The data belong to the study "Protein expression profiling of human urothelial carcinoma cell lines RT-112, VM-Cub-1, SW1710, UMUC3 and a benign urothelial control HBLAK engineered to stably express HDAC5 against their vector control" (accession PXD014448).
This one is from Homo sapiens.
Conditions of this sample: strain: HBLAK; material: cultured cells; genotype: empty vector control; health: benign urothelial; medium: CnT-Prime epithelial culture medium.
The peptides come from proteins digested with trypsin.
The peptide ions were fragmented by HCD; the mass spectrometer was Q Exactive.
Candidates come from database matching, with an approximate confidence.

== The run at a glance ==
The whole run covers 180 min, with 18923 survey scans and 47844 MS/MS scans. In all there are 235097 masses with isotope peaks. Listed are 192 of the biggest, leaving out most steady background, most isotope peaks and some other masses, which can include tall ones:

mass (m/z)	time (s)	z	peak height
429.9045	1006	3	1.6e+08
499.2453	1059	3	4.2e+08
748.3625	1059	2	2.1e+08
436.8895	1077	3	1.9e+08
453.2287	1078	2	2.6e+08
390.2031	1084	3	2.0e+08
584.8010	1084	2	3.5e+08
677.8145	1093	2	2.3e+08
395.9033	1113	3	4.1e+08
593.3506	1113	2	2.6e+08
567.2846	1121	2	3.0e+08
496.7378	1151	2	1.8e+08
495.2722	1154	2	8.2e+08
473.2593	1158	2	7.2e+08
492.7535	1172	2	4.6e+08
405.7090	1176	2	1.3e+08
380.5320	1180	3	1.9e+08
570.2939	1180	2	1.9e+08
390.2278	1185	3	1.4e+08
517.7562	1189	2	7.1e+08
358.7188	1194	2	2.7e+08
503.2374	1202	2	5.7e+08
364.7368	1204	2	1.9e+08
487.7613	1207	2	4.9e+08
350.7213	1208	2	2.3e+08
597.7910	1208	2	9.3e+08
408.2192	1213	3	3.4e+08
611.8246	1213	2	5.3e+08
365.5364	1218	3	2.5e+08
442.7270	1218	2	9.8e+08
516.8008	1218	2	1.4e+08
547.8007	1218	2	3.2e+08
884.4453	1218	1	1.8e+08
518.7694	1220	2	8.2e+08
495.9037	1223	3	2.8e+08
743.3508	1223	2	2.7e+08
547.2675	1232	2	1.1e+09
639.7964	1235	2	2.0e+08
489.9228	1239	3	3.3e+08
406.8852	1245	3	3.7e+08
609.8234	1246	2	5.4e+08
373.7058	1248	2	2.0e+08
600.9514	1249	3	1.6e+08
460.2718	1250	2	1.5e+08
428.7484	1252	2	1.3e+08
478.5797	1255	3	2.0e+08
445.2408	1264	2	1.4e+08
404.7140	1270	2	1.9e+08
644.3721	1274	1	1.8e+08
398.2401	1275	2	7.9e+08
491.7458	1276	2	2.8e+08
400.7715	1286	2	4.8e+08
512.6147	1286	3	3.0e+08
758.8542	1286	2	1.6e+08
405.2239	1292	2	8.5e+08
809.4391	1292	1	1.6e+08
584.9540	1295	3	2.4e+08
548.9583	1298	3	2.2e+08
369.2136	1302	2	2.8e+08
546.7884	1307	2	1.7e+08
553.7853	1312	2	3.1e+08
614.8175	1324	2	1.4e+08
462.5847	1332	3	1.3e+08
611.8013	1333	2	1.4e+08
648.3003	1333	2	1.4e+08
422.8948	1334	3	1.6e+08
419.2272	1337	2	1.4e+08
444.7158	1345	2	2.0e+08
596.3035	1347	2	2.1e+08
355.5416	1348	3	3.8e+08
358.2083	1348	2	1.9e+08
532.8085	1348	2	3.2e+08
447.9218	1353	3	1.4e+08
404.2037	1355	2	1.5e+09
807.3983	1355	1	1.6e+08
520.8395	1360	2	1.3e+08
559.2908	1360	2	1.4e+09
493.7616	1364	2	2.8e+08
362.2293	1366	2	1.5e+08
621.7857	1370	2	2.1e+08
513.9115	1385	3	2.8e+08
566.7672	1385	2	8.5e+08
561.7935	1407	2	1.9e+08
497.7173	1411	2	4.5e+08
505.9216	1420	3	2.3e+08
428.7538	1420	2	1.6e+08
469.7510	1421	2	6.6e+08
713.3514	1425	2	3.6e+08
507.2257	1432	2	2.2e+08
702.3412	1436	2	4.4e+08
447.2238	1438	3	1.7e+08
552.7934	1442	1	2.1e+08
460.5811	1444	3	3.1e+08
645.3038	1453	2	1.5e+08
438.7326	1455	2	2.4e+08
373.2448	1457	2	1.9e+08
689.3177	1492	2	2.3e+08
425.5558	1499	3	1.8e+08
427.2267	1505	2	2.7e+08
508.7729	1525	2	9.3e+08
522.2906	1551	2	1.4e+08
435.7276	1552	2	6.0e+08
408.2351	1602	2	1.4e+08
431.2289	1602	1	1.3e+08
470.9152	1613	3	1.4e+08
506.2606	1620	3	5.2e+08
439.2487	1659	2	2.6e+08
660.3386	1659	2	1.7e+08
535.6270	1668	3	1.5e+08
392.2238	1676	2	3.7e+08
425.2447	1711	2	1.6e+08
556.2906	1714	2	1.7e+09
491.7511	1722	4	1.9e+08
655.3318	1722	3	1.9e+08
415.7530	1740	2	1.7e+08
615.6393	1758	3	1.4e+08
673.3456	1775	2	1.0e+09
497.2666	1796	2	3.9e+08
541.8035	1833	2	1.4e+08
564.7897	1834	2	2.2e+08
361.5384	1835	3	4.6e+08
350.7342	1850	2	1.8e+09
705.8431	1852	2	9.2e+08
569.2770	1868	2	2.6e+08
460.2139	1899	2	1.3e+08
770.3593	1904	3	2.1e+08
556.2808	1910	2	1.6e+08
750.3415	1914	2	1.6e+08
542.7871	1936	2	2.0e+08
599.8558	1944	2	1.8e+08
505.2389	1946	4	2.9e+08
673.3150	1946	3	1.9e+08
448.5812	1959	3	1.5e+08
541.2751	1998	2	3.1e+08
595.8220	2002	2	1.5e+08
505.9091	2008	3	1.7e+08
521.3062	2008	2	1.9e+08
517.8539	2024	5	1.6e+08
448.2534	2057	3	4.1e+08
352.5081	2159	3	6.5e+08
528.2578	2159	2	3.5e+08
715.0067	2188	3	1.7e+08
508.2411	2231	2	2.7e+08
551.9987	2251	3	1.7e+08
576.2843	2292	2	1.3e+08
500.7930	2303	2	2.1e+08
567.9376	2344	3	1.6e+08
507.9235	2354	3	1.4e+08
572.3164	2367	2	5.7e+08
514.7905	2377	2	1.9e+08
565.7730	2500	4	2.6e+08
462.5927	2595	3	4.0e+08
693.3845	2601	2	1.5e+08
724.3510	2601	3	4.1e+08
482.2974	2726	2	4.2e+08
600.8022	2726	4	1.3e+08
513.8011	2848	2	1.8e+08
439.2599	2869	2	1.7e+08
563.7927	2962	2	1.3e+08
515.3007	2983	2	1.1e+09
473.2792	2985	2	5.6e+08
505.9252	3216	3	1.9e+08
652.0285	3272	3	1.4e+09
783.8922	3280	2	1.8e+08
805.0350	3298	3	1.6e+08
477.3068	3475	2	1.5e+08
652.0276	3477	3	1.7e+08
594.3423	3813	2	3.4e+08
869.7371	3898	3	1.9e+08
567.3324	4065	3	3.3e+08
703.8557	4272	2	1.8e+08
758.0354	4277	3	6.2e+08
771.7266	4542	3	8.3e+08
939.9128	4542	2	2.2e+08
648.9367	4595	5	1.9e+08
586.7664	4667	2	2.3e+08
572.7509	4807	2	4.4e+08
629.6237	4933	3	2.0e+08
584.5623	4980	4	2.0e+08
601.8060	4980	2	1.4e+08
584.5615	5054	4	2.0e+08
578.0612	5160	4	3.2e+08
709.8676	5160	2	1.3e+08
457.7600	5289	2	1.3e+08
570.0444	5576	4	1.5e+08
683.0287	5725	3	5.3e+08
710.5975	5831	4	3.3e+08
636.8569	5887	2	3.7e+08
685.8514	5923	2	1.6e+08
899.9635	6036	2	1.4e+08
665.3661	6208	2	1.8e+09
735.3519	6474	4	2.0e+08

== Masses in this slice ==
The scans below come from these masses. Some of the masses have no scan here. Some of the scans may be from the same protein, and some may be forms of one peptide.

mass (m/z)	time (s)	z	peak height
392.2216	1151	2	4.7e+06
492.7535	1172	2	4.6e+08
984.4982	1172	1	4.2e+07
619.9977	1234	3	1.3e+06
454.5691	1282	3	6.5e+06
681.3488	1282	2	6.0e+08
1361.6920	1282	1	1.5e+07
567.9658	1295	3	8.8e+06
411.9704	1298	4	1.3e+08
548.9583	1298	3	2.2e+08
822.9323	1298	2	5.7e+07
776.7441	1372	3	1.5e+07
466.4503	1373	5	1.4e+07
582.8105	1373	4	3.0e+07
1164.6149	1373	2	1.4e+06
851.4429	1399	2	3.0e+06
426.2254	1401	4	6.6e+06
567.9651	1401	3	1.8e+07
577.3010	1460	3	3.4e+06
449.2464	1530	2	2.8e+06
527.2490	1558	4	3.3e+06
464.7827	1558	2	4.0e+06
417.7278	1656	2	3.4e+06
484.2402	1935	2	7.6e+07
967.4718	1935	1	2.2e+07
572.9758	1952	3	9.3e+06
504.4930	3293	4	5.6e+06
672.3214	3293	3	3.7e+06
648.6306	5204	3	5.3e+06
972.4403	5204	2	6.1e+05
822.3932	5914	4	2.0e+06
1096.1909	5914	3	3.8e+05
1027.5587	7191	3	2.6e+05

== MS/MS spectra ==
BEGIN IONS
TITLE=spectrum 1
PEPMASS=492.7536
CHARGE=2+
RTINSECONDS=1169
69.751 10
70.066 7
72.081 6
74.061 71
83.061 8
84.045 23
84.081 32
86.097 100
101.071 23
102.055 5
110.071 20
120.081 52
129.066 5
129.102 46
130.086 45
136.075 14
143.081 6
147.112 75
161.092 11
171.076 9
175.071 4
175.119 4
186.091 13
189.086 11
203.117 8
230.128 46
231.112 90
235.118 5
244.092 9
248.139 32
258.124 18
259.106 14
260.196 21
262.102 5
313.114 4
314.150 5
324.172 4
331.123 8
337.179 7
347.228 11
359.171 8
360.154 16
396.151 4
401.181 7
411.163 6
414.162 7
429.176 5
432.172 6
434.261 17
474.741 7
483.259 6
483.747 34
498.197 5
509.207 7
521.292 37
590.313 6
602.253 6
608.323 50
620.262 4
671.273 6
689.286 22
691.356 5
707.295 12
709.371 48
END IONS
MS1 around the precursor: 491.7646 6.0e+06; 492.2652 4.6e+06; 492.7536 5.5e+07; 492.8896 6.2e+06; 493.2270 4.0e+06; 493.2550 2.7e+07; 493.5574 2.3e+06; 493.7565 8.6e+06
Match: QFTSSSSIK, high
From: Keratin, type I cytoskeletal 17 (KRT17, Q04695) (or a close relative), a common contaminant
What each peak is:
74.061	Imm-T
84.045	Imm-Q-NH3
84.081	Imm-K-NH3
86.097	Imm-L/I
101.071	a1
120.081	Imm-F
129.102	y1-H2O
130.086	y1-NH3
147.112	y1
161.092	int TS-CO
171.076	int TS-H2O
175.071	int SS
189.086	int TS
244.092	int SSS-H2O
248.139	a2
258.124	b2-H2O
259.106	b2-NH3
260.196	y2
262.102	int SSS
347.228	y3
359.171	b3-H2O
360.154	b3-NH3
434.261	y4
483.747	prec-H2O 2+
521.292	y5
590.313	y6-H2O
608.323	y6
620.262	b6-H2O
691.356	y7-H2O
707.295	b7-H2O
709.371	y7

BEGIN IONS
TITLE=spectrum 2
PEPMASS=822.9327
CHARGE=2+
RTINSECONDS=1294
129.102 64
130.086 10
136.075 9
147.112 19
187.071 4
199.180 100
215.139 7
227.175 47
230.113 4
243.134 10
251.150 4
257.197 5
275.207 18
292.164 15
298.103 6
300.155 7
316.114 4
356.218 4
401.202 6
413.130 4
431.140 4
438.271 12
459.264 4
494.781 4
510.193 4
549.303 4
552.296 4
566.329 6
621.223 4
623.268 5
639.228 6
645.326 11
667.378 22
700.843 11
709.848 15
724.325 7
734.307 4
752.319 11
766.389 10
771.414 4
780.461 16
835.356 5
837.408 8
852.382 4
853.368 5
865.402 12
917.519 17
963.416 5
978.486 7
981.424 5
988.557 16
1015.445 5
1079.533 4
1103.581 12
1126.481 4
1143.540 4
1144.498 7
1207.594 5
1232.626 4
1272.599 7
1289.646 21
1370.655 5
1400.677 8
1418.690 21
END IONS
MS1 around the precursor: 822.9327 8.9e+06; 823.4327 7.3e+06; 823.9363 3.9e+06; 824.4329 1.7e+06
Match: LLEGEDAHLTQYKK, high
From: Keratin, type I cytoskeletal 17 (KRT17, Q04695) (or a close relative), a common contaminant
What each peak is:
129.102	y1-H2O
130.086	y1-NH3
136.075	Imm-Y
147.112	y1
187.071	int EG
199.180	a2
215.139	int LT
227.175	b2
230.113	int TQ
243.134	int LE
251.150	int HL
257.197	y2-H2O
275.207	y2
292.164	int YK
298.103	int EGE-H2O
300.155	int LEG
316.114	int EGE
356.218	b3
431.140	int EGED
438.271	y3
459.264	y7 2+
494.781	y8 2+
549.303	y4-NH3
552.296	y9 2+
566.329	y4
645.326	y11 2+
667.378	y5
700.843	y12-H2O 2+
709.848	y12 2+
766.389	y13 2+
780.461	y6
837.408	a8
865.402	b8
917.519	y7
978.486	b9
988.557	y8
1079.533	b10
1103.581	y9
1207.594	b11
1232.626	y10
1289.646	y11
1370.655	b12
1400.677	y12-H2O
1418.690	y12

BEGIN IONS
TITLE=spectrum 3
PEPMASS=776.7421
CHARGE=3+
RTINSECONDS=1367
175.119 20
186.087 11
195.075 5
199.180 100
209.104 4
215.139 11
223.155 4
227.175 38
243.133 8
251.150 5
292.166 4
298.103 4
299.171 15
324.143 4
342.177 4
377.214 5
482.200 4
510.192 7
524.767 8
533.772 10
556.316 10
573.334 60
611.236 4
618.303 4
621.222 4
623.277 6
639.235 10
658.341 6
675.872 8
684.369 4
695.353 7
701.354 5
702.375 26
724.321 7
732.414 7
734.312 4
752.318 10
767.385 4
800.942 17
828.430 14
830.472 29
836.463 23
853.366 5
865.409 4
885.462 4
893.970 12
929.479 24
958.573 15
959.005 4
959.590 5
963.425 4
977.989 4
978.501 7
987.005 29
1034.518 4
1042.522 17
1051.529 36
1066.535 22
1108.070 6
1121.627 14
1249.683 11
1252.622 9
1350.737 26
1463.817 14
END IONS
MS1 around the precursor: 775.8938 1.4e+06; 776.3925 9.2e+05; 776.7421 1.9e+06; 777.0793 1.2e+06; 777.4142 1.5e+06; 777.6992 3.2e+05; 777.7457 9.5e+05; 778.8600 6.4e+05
Against scan 2, the neutral mass is about 683.35 Da heavier. The peaks in common include scan 2's b2 and b8. Moved by the same mass: that scan's y1 to 830.472 (y7 here), y2 to 958.573 (y8 here), y3 to 1121.627 (y9 here), y4 to 1249.683 (y10 here), y5 to 1350.737 (y11 here).
Match: LLEGEDAHLTQYKKEPVTTR, high
From: Keratin, type I cytoskeletal 17 (KRT17, Q04695) (or a close relative), a common contaminant
What each peak is:
175.119	y1
199.180	a2
209.104	int AH
215.139	int LT
223.155	int HL-CO
227.175	b2
243.133	int LE
251.150	int HL
292.166	int YK
377.214	y3
573.334	y5
658.341	y17 3+
675.872	y11 2+
684.369	y6-H2O
701.354	y18 3+
702.375	y6
732.414	y12 2+
800.942	y13 2+
830.472	y7
836.463	y14 2+
865.409	b8
885.462	y15-NH3 2+
893.970	y15 2+
958.573	y8
987.005	y17 2+
1042.522	y18-H2O 2+
1051.529	y18 2+
1108.070	y19 2+
1121.627	y9
1249.683	y10
1350.737	y11
1463.817	y12

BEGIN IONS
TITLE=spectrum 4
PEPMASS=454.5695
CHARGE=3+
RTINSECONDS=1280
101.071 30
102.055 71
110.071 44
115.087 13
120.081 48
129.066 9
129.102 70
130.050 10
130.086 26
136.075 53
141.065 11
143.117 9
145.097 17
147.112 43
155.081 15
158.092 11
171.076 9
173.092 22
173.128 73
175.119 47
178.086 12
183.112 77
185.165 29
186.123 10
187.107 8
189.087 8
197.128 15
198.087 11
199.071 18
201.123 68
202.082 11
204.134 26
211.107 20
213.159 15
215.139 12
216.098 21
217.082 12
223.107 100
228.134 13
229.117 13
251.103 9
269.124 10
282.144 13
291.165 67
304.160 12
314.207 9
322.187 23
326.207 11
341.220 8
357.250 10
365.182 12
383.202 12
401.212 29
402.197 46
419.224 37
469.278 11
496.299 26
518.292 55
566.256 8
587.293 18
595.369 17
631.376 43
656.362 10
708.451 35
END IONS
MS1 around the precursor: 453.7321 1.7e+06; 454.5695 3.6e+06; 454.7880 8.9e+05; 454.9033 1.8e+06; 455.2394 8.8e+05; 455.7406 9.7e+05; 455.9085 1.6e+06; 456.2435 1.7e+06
Match: EVATNSELVQSGK, high
From: Keratin, type I cytoskeletal 17 (KRT17, Q04695) (or a close relative), a common contaminant
What each peak is:
101.071	Imm-Q
102.055	a1
129.102	y1-H2O
130.086	y1-NH3
147.112	y1
186.123	y2-H2O
187.107	y2-NH3
201.123	a2
204.134	y2
211.107	b2-H2O
229.117	b2
282.144	b3-H2O
291.165	y3
341.220	int LVQ
401.212	y4-H2O
402.197	y4-NH3
419.224	y4
518.292	y5
631.376	y6

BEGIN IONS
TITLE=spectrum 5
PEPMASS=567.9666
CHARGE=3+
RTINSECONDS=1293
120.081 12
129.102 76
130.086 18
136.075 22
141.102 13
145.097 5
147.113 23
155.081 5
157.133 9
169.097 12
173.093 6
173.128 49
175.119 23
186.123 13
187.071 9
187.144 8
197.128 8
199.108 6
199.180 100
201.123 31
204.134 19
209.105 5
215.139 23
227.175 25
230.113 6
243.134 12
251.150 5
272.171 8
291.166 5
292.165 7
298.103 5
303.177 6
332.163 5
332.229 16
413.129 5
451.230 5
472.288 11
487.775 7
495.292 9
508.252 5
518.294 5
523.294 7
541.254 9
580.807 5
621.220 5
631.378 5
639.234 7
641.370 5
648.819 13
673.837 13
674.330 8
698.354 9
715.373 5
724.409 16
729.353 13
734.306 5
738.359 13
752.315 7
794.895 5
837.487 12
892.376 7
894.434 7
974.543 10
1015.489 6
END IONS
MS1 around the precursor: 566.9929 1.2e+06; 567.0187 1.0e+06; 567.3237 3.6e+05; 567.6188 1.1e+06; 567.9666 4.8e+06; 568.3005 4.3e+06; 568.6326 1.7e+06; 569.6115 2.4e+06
Relative to scan 2, the neutral mass is about 57.03 Da heavier. Shared peaks include scan 2's b2 and y1. Shifted by that mass, divided by the ion's charge: scan 2's y2 to 332.229, y3 to 495.292, y6 to 837.487, y7 to 974.543, y7 2+ to 487.775.
Match: LLEGEDAHLTQYK[Carbamidomethyl]K, medium
From: Keratin, type I cytoskeletal 17 (KRT17, Q04695) (or a close relative), a common contaminant, if the peptide is right
What each peak is:
129.102	y1-H2O
130.086	y1-NH3
136.075	Imm-Y
147.113	y1
199.180	a2
227.175	b2
332.229	y2
487.775	y7 2+
495.292	y3
523.294	y8 2+
580.807	y9 2+
673.837	y11 2+
729.353	y12-H2O 2+
738.359	y12 2+
794.895	y13 2+
837.487	y6
974.543	y7

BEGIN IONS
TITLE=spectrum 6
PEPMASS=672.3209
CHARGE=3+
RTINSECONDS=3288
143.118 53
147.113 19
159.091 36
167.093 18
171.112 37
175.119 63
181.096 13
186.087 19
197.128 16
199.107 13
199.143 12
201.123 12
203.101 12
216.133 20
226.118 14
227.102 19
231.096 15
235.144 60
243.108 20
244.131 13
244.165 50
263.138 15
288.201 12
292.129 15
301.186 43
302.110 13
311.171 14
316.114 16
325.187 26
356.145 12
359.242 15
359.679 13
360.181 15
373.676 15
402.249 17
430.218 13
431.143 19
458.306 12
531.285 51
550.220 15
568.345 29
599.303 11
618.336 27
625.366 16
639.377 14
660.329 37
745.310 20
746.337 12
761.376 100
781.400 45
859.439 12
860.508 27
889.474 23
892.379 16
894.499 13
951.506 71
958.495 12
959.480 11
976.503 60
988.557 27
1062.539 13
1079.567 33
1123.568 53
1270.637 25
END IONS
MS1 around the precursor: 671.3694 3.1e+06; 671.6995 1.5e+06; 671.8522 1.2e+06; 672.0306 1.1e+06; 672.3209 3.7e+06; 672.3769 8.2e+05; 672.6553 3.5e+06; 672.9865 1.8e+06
Match: KDAEDWFFSKTEELNR, high
From: Keratin, type I cytoskeletal 17 (KRT17, Q04695) (or a close relative), a common contaminant
What each peak is:
159.091	Imm-W
175.119	y1
216.133	a2
226.118	b2-H2O
227.102	b2-NH3
244.131	b2
316.114	int DAE
402.249	y3
531.285	y4
660.329	y5
745.310	b6
761.376	y6
889.474	y7
892.379	b7
958.495	y8-H2O
959.480	y8-NH3
976.503	y8
1123.568	y9
1270.637	y10

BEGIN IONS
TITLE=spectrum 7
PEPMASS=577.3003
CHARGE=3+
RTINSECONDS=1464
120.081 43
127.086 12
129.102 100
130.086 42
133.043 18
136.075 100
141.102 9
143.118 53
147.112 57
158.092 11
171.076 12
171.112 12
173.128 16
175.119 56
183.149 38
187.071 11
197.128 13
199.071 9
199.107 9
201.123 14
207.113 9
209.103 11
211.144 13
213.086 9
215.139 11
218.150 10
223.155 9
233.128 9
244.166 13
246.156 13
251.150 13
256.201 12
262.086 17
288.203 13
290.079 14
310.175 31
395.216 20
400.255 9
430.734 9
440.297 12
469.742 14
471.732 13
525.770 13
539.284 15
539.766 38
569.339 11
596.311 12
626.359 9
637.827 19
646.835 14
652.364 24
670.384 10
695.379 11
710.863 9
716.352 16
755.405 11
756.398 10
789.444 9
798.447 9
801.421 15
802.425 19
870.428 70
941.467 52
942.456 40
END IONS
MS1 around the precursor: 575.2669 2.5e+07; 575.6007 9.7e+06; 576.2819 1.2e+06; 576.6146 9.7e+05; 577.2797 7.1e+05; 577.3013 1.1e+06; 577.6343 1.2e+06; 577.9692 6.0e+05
Match: [Carbamidomethyl]-RLLEGEDAHLTQYK, low
From: Keratin, type I cytoskeletal 17 (KRT17, Q04695) (or a close relative), a common contaminant, if the peptide is right
What each peak is:
129.102	y1-H2O
130.086	y1-NH3
136.075	Imm-Y
147.112	y1
187.071	int EG
197.128	int LT-H2O
209.103	int AH
215.139	int LT
223.155	int HL-CO
251.150	int HL
310.175	y2
395.216	y6 2+
430.734	y7 2+
440.297	b3
539.284	y4
539.766	b9 2+
569.339	b4
596.311	b10 2+
626.359	b5
637.827	b11-H2O 2+
646.835	b11 2+
652.364	y5
710.863	b12 2+
755.405	b6
870.428	b7
941.467	b8

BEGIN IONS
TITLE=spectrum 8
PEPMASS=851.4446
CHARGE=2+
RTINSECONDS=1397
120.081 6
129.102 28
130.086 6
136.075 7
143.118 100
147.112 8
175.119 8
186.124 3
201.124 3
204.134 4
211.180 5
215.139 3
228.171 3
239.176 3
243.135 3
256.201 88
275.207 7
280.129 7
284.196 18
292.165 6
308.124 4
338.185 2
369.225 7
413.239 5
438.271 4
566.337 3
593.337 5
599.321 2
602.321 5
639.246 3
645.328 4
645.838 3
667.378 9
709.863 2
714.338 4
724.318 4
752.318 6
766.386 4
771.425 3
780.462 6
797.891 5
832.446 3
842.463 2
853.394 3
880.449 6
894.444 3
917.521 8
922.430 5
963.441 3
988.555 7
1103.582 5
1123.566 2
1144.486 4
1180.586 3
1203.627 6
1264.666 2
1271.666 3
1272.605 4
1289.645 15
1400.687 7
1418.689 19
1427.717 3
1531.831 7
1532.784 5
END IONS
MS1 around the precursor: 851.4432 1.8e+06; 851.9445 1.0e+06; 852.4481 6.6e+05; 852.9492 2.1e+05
Compared with scan 2, the neutral mass is about 57.02 Da heavier. Shared peaks include scan 2's y6, y7, y8, y9, y11, y11 2+, y12 and y13 2+. Shifted by that mass: that scan's b2 to 284.196, b3 to 413.239, b8 to 922.430.
Match: [Carbamidomethyl]-LLEGEDAHLTQYKK, fairly high
From: Keratin, type I cytoskeletal 17 (KRT17, Q04695) (or a close relative), a common contaminant
What each peak is:
129.102	y1-H2O
130.086	y1-NH3
136.075	Imm-Y
143.118	a1
147.112	y1
215.139	int LT
243.135	int LE
256.201	a2
275.207	y2
284.196	b2
292.165	int YK
413.239	b3
438.271	y3
645.328	y11 2+
667.378	y5
714.338	b6
766.386	y13 2+
780.462	y6
917.521	y7
922.430	b8
988.555	y8
1103.582	y9
1272.605	y11-NH3
1289.645	y11
1400.687	y12-H2O
1418.689	y12

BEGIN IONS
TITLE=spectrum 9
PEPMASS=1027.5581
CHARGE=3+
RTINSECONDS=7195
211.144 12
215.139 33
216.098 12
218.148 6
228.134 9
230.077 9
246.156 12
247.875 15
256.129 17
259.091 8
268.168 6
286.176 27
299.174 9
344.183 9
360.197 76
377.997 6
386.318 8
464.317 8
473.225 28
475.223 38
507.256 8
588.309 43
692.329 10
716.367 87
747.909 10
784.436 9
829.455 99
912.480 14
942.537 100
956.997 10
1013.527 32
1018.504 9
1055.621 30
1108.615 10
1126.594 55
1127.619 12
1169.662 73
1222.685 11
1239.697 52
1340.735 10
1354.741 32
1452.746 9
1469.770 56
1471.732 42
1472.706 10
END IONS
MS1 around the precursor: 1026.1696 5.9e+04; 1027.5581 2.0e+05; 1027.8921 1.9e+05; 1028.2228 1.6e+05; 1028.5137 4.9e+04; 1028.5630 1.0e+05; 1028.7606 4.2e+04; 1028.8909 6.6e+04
Match: TIEELQNK[Carbamidomethyl]ILTATVDNANILLQIDNAR, medium
From: Keratin, type I cytoskeletal 17 (KRT17, Q04695) (or a close relative), a common contaminant, if the peptide is right
What each peak is:
215.139	b2
228.134	int NI
230.077	int DN
246.156	y2
259.091	int EE
286.176	int LTA
344.183	b3
360.197	y3
473.225	b4
475.223	y4
588.309	y5
716.367	y6
747.909	b13-H2O 2+
829.455	y7
912.480	b16-NH3 2+
942.537	y8
1013.527	b8
1055.621	y9
1126.594	b9
1169.662	y10
1239.697	b10
1340.735	b11
1354.741	y12
1452.746	y13-NH3
1469.770	y13

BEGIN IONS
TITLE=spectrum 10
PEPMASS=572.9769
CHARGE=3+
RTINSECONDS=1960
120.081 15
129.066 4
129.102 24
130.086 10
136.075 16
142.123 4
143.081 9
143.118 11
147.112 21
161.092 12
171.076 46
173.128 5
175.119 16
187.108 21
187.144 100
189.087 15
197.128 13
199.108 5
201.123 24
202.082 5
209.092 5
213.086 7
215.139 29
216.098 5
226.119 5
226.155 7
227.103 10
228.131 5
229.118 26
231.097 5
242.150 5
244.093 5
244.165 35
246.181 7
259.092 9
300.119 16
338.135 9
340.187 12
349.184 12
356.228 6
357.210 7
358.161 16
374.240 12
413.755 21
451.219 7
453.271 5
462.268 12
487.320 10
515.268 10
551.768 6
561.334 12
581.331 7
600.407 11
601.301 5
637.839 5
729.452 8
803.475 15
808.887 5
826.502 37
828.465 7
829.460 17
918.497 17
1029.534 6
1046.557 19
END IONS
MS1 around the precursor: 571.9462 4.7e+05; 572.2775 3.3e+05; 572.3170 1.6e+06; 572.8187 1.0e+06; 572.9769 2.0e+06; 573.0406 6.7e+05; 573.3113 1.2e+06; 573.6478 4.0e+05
Match: TIVEEVQDGK[Carbamidomethyl]VISSR, medium
From: Keratin, type I cytoskeletal 17 (KRT17, Q04695) (or a close relative), a common contaminant, if the peptide is right
What each peak is:
175.119	y1
187.144	a2
197.128	b2-H2O
215.139	b2
349.184	y3
358.161	int VEE
462.268	y4
515.268	y9-NH3 2+
561.334	y5
637.839	y11 2+
803.475	y7
918.497	y8
1029.534	y9-NH3
1046.557	y9

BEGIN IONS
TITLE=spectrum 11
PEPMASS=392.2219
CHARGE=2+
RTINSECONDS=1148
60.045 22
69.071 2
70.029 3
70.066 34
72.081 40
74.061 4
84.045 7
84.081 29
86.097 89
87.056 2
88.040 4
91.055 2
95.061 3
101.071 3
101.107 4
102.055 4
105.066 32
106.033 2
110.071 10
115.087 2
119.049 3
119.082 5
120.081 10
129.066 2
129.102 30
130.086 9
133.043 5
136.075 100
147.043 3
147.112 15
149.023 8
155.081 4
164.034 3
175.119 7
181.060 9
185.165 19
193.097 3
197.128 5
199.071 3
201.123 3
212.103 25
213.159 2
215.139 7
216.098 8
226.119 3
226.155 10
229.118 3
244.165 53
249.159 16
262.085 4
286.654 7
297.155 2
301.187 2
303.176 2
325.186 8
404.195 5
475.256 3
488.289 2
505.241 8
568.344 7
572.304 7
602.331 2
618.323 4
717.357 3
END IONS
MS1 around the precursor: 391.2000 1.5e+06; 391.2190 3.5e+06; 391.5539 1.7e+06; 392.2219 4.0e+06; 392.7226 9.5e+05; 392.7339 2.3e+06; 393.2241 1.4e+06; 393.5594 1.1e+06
Match: SQPNIPK, fairly high
From: 7-dehydrocholesterol reductase (DHCR7, Q9UBM7)
What each peak is:
60.045	a1
70.066	Imm-P
84.045	Imm-Q-NH3
84.081	Imm-K-NH3
86.097	Imm-L/I
87.056	Imm-N
101.071	Imm-Q
101.107	Imm-K
129.102	y1-H2O
130.086	y1-NH3
147.112	y1
199.071	b2-NH3
216.098	b2
226.155	y2-H2O
244.165	y2
325.186	int PNI
568.344	y5

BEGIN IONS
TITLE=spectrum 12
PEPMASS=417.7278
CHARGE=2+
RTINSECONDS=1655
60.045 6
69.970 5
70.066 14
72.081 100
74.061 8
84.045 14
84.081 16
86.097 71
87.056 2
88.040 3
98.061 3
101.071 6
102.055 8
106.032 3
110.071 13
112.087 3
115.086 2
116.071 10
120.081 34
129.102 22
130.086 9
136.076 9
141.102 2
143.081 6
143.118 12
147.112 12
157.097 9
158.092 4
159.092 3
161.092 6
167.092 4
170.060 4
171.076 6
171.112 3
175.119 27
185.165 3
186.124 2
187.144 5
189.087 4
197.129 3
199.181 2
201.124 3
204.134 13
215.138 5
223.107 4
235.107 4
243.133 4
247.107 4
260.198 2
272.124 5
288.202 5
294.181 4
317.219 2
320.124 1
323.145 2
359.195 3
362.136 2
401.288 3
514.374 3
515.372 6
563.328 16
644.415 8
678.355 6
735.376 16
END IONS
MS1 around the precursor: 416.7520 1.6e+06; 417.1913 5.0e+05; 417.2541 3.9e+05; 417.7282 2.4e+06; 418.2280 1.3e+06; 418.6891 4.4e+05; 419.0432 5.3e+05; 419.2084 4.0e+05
Match: VGDFGLAR, fairly high
From: Cyclin-dependent kinase 11A (CDK11A, Q9UQ88) (or a close relative)
What each peak is:
72.081	Imm-V
86.097	Imm-L/I
88.040	Imm-D
112.087	Imm-R-NH3
120.081	Imm-F
129.102	a2
143.118	int GL-CO
157.097	b2
158.092	y1-NH3
171.112	int GL
175.119	y1
272.124	b3
320.124	int GDF
563.328	y5
678.355	y6
735.376	y7

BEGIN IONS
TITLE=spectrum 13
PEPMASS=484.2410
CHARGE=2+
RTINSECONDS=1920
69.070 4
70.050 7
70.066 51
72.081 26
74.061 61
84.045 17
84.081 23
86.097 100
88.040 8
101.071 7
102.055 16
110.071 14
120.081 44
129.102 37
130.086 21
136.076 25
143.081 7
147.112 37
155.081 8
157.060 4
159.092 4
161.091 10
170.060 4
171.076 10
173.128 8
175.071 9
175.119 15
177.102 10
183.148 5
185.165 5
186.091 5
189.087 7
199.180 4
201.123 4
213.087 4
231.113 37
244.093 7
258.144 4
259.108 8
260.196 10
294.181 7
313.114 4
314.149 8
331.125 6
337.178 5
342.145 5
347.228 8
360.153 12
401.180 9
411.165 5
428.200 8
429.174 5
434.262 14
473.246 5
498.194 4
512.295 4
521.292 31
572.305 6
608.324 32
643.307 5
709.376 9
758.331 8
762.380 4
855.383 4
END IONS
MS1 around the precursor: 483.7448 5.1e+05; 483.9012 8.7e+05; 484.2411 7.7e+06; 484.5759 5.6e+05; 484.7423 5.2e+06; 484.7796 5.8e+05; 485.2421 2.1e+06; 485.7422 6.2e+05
Against scan 1, the neutral mass is about 17.03 Da lighter. Shared peaks include scan 1's y1, y2, y3, y4, y5, y6 and y7.
Match: [Gln->pyro-Glu]-QFTSSSSIK, high
From: Keratin, type I cytoskeletal 17 (KRT17, Q04695) (or a close relative), a common contaminant
What each peak is:
74.061	Imm-T
84.045	a1
84.081	Imm-K-NH3
86.097	Imm-L/I
101.071	Imm-Q
120.081	Imm-F
129.102	y1-H2O
130.086	y1-NH3
147.112	y1
157.060	int SS-H2O
161.091	int TS-CO
171.076	int TS-H2O
173.128	int SI-CO
175.071	int SS
189.087	int TS
201.123	int SI
231.113	a2
259.108	b2
260.196	y2
342.145	b3-H2O
347.228	y3
360.153	b3
429.174	b4-H2O
434.262	y4
521.292	y5
608.324	y6
709.376	y7

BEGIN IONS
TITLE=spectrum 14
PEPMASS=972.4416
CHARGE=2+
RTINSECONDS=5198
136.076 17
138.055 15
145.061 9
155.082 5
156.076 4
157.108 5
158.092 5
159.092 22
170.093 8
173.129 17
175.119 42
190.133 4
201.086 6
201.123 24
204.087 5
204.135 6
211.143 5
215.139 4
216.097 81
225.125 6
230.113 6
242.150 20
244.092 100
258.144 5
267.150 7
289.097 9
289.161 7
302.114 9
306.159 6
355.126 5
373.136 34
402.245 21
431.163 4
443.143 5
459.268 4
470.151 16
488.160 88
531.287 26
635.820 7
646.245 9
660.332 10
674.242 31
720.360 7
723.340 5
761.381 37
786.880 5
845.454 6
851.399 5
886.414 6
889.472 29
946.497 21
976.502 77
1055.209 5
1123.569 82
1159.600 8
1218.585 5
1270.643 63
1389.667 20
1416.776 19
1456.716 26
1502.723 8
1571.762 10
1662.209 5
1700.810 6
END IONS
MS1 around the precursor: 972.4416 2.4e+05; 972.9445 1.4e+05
Relative to scan 6, the neutral mass is about 71.07 Da lighter. The peaks in common include scan 6's y3, y4, y5, y6, y7, y8, y9 and y10. Shifted by that mass: that scan's b6 to 674.242 (b5 here).
Match: [Carbamidomethyl]-DAEDWFFSKTEELNR, fairly high
From: Keratin, type I cytoskeletal 17 (KRT17, Q04695) (or a close relative), a common contaminant
What each peak is:
145.061	a1
157.108	y1-H2O
158.092	y1-NH3
159.092	Imm-W
175.119	y1
201.086	int AE
216.097	a2
244.092	b2
289.161	y2
302.114	int DW
355.126	b3-H2O
373.136	b3
402.245	y3
470.151	b4-H2O
488.160	b4
531.287	y4
635.820	y10 2+
646.245	a5
660.332	y5
674.242	b5
720.360	y11-NH3 2+
761.381	y6
886.414	y14 2+
889.472	y7
976.502	y8
1123.569	y9
1270.643	y10
1456.716	y11
1571.762	y12
1700.810	y13

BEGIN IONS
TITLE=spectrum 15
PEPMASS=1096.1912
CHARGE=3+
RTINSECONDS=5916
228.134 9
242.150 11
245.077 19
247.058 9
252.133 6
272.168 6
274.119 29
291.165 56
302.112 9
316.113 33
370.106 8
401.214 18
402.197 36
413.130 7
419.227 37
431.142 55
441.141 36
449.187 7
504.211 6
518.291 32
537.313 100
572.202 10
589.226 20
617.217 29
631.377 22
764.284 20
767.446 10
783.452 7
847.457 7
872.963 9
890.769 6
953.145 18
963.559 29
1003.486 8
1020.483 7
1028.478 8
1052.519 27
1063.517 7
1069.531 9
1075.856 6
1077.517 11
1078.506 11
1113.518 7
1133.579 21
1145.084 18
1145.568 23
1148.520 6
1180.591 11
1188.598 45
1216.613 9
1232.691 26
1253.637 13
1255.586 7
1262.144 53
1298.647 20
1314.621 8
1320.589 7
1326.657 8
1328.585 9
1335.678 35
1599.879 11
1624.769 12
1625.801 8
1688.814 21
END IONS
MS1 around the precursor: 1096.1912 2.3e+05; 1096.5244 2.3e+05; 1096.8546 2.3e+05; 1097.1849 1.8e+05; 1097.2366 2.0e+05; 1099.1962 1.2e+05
Against scan 4, the neutral mass is about 1924.87 Da heavier. Recurring here: that scan's y3, y4, y5 and y6.
Match: DAEDWFFSK[Carbamidomethyl]TEELNREVATNSELVQSGK, fairly high
From: Keratin, type I cytoskeletal 17 (KRT17, Q04695) (or a close relative), a common contaminant
What each peak is:
228.134	int LN
245.077	int ED
274.119	int DW-CO
291.165	y3
302.112	int DW
316.113	b3
401.214	y4-H2O
402.197	y4-NH3
413.130	b4-H2O
419.227	y4
431.142	b4
518.291	y5
589.226	a5
617.217	b5
631.377	y6
764.284	b6
847.457	y8
872.963	y16 2+
1052.519	y19 2+
1133.579	y11
1145.084	y20 2+
1188.598	y21 2+
1253.637	y22-NH3 2+
1262.144	y22 2+
1326.657	y23-H2O 2+
1328.585	b22 2+
1335.678	y23 2+

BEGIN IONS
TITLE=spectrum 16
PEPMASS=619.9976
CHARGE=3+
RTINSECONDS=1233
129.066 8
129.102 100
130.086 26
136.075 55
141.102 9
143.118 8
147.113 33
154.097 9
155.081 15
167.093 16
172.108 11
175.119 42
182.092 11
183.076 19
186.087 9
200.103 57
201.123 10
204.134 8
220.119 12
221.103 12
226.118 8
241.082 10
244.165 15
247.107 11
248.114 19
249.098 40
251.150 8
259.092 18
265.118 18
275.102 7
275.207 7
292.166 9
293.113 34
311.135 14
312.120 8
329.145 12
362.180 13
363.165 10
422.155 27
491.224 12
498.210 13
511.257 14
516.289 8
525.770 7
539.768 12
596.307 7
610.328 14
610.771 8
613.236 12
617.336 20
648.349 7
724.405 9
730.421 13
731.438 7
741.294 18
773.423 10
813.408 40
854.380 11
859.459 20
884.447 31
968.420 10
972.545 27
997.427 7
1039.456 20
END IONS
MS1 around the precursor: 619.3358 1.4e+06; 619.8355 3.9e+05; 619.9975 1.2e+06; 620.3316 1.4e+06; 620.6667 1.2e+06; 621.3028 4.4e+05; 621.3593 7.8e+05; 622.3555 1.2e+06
Match: RLLEGEDAH[Carbamidomethyl]LTQYKK, very low
From: Keratin, type I cytoskeletal 17 (KRT17, Q04695) (or a close relative), a common contaminant, if the peptide is right
What each peak is:
129.102	y1-H2O
130.086	y1-NH3
136.075	Imm-Y
147.113	y1
275.207	y2
539.768	b9 2+
596.307	b10 2+
813.408	b7
884.447	b8

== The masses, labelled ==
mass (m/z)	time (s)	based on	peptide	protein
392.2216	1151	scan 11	SQPNIPK	DHCR7
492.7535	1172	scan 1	QFTSSSSIK	KRT17 (or a close relative), a contaminant
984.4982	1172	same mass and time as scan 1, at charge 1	QFTSSSSIK	KRT17 (or a close relative), a contaminant
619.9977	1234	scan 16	RLLEGEDAH[Carbamidomethyl]LTQYKK (only a guess)	KRT17 (or a close relative), a contaminant, if the peptide is right
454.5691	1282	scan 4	EVATNSELVQSGK	KRT17 (or a close relative), a contaminant
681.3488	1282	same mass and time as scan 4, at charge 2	EVATNSELVQSGK	KRT17 (or a close relative), a contaminant
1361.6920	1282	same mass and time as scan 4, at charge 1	EVATNSELVQSGK	KRT17 (or a close relative), a contaminant
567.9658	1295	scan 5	LLEGEDAHLTQYK[Carbamidomethyl]K (uncertain)	KRT17 (or a close relative), a contaminant, if the peptide is right
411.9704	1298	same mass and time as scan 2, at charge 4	LLEGEDAHLTQYKK	KRT17 (or a close relative), a contaminant
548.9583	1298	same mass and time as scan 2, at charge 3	LLEGEDAHLTQYKK	KRT17 (or a close relative), a contaminant
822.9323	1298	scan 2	LLEGEDAHLTQYKK	KRT17 (or a close relative), a contaminant
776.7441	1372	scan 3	LLEGEDAHLTQYKKEPVTTR	KRT17 (or a close relative), a contaminant
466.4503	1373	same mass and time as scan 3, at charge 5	LLEGEDAHLTQYKKEPVTTR	KRT17 (or a close relative), a contaminant
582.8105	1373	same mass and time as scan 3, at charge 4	LLEGEDAHLTQYKKEPVTTR	KRT17 (or a close relative), a contaminant
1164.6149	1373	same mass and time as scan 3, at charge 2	LLEGEDAHLTQYKKEPVTTR	KRT17 (or a close relative), a contaminant
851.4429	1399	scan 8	[Carbamidomethyl]-LLEGEDAHLTQYKK	KRT17 (or a close relative), a contaminant
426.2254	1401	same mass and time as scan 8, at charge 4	[Carbamidomethyl]-LLEGEDAHLTQYKK	KRT17 (or a close relative), a contaminant
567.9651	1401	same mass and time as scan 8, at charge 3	[Carbamidomethyl]-LLEGEDAHLTQYKK	KRT17 (or a close relative), a contaminant
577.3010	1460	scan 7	[Carbamidomethyl]-RLLEGEDAHLTQYK (uncertain)	KRT17 (or a close relative), a contaminant, if the peptide is right
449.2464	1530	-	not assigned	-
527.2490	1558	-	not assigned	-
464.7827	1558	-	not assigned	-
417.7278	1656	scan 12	VGDFGLAR	CDK11A (or a close relative)
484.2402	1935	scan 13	[Gln->pyro-Glu]-QFTSSSSIK	KRT17 (or a close relative), a contaminant
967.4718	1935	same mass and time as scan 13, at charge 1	[Gln->pyro-Glu]-QFTSSSSIK	KRT17 (or a close relative), a contaminant
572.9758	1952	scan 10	TIVEEVQDGK[Carbamidomethyl]VISSR (uncertain)	KRT17 (or a close relative), a contaminant, if the peptide is right
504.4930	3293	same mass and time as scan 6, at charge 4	KDAEDWFFSKTEELNR	KRT17 (or a close relative), a contaminant
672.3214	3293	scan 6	KDAEDWFFSKTEELNR	KRT17 (or a close relative), a contaminant
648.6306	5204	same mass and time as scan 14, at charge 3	[Carbamidomethyl]-DAEDWFFSKTEELNR	KRT17 (or a close relative), a contaminant
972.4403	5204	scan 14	[Carbamidomethyl]-DAEDWFFSKTEELNR	KRT17 (or a close relative), a contaminant
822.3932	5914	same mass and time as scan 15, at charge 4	DAEDWFFSK[Carbamidomethyl]TEELNREVATNSELVQSGK	KRT17 (or a close relative), a contaminant
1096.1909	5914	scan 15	DAEDWFFSK[Carbamidomethyl]TEELNREVATNSELVQSGK	KRT17 (or a close relative), a contaminant
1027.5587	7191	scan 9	TIEELQNK[Carbamidomethyl]ILTATVDNANILLQIDNAR (uncertain)	KRT17 (or a close relative), a contaminant, if the peptide is right

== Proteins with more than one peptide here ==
- Scans 1, 2, 3, 4, 6, 8, 13, 14 and 15: 7 peptides of Keratin, type I cytoskeletal 17 (KRT17, Q04695), a common contaminant. These scans cover residues 7-15, 269-297 and 387-406 of its 432 residues. 1 of the peptides could also come from a close relative. Scans 5, 7, 9, 10 and 16 may belong here too.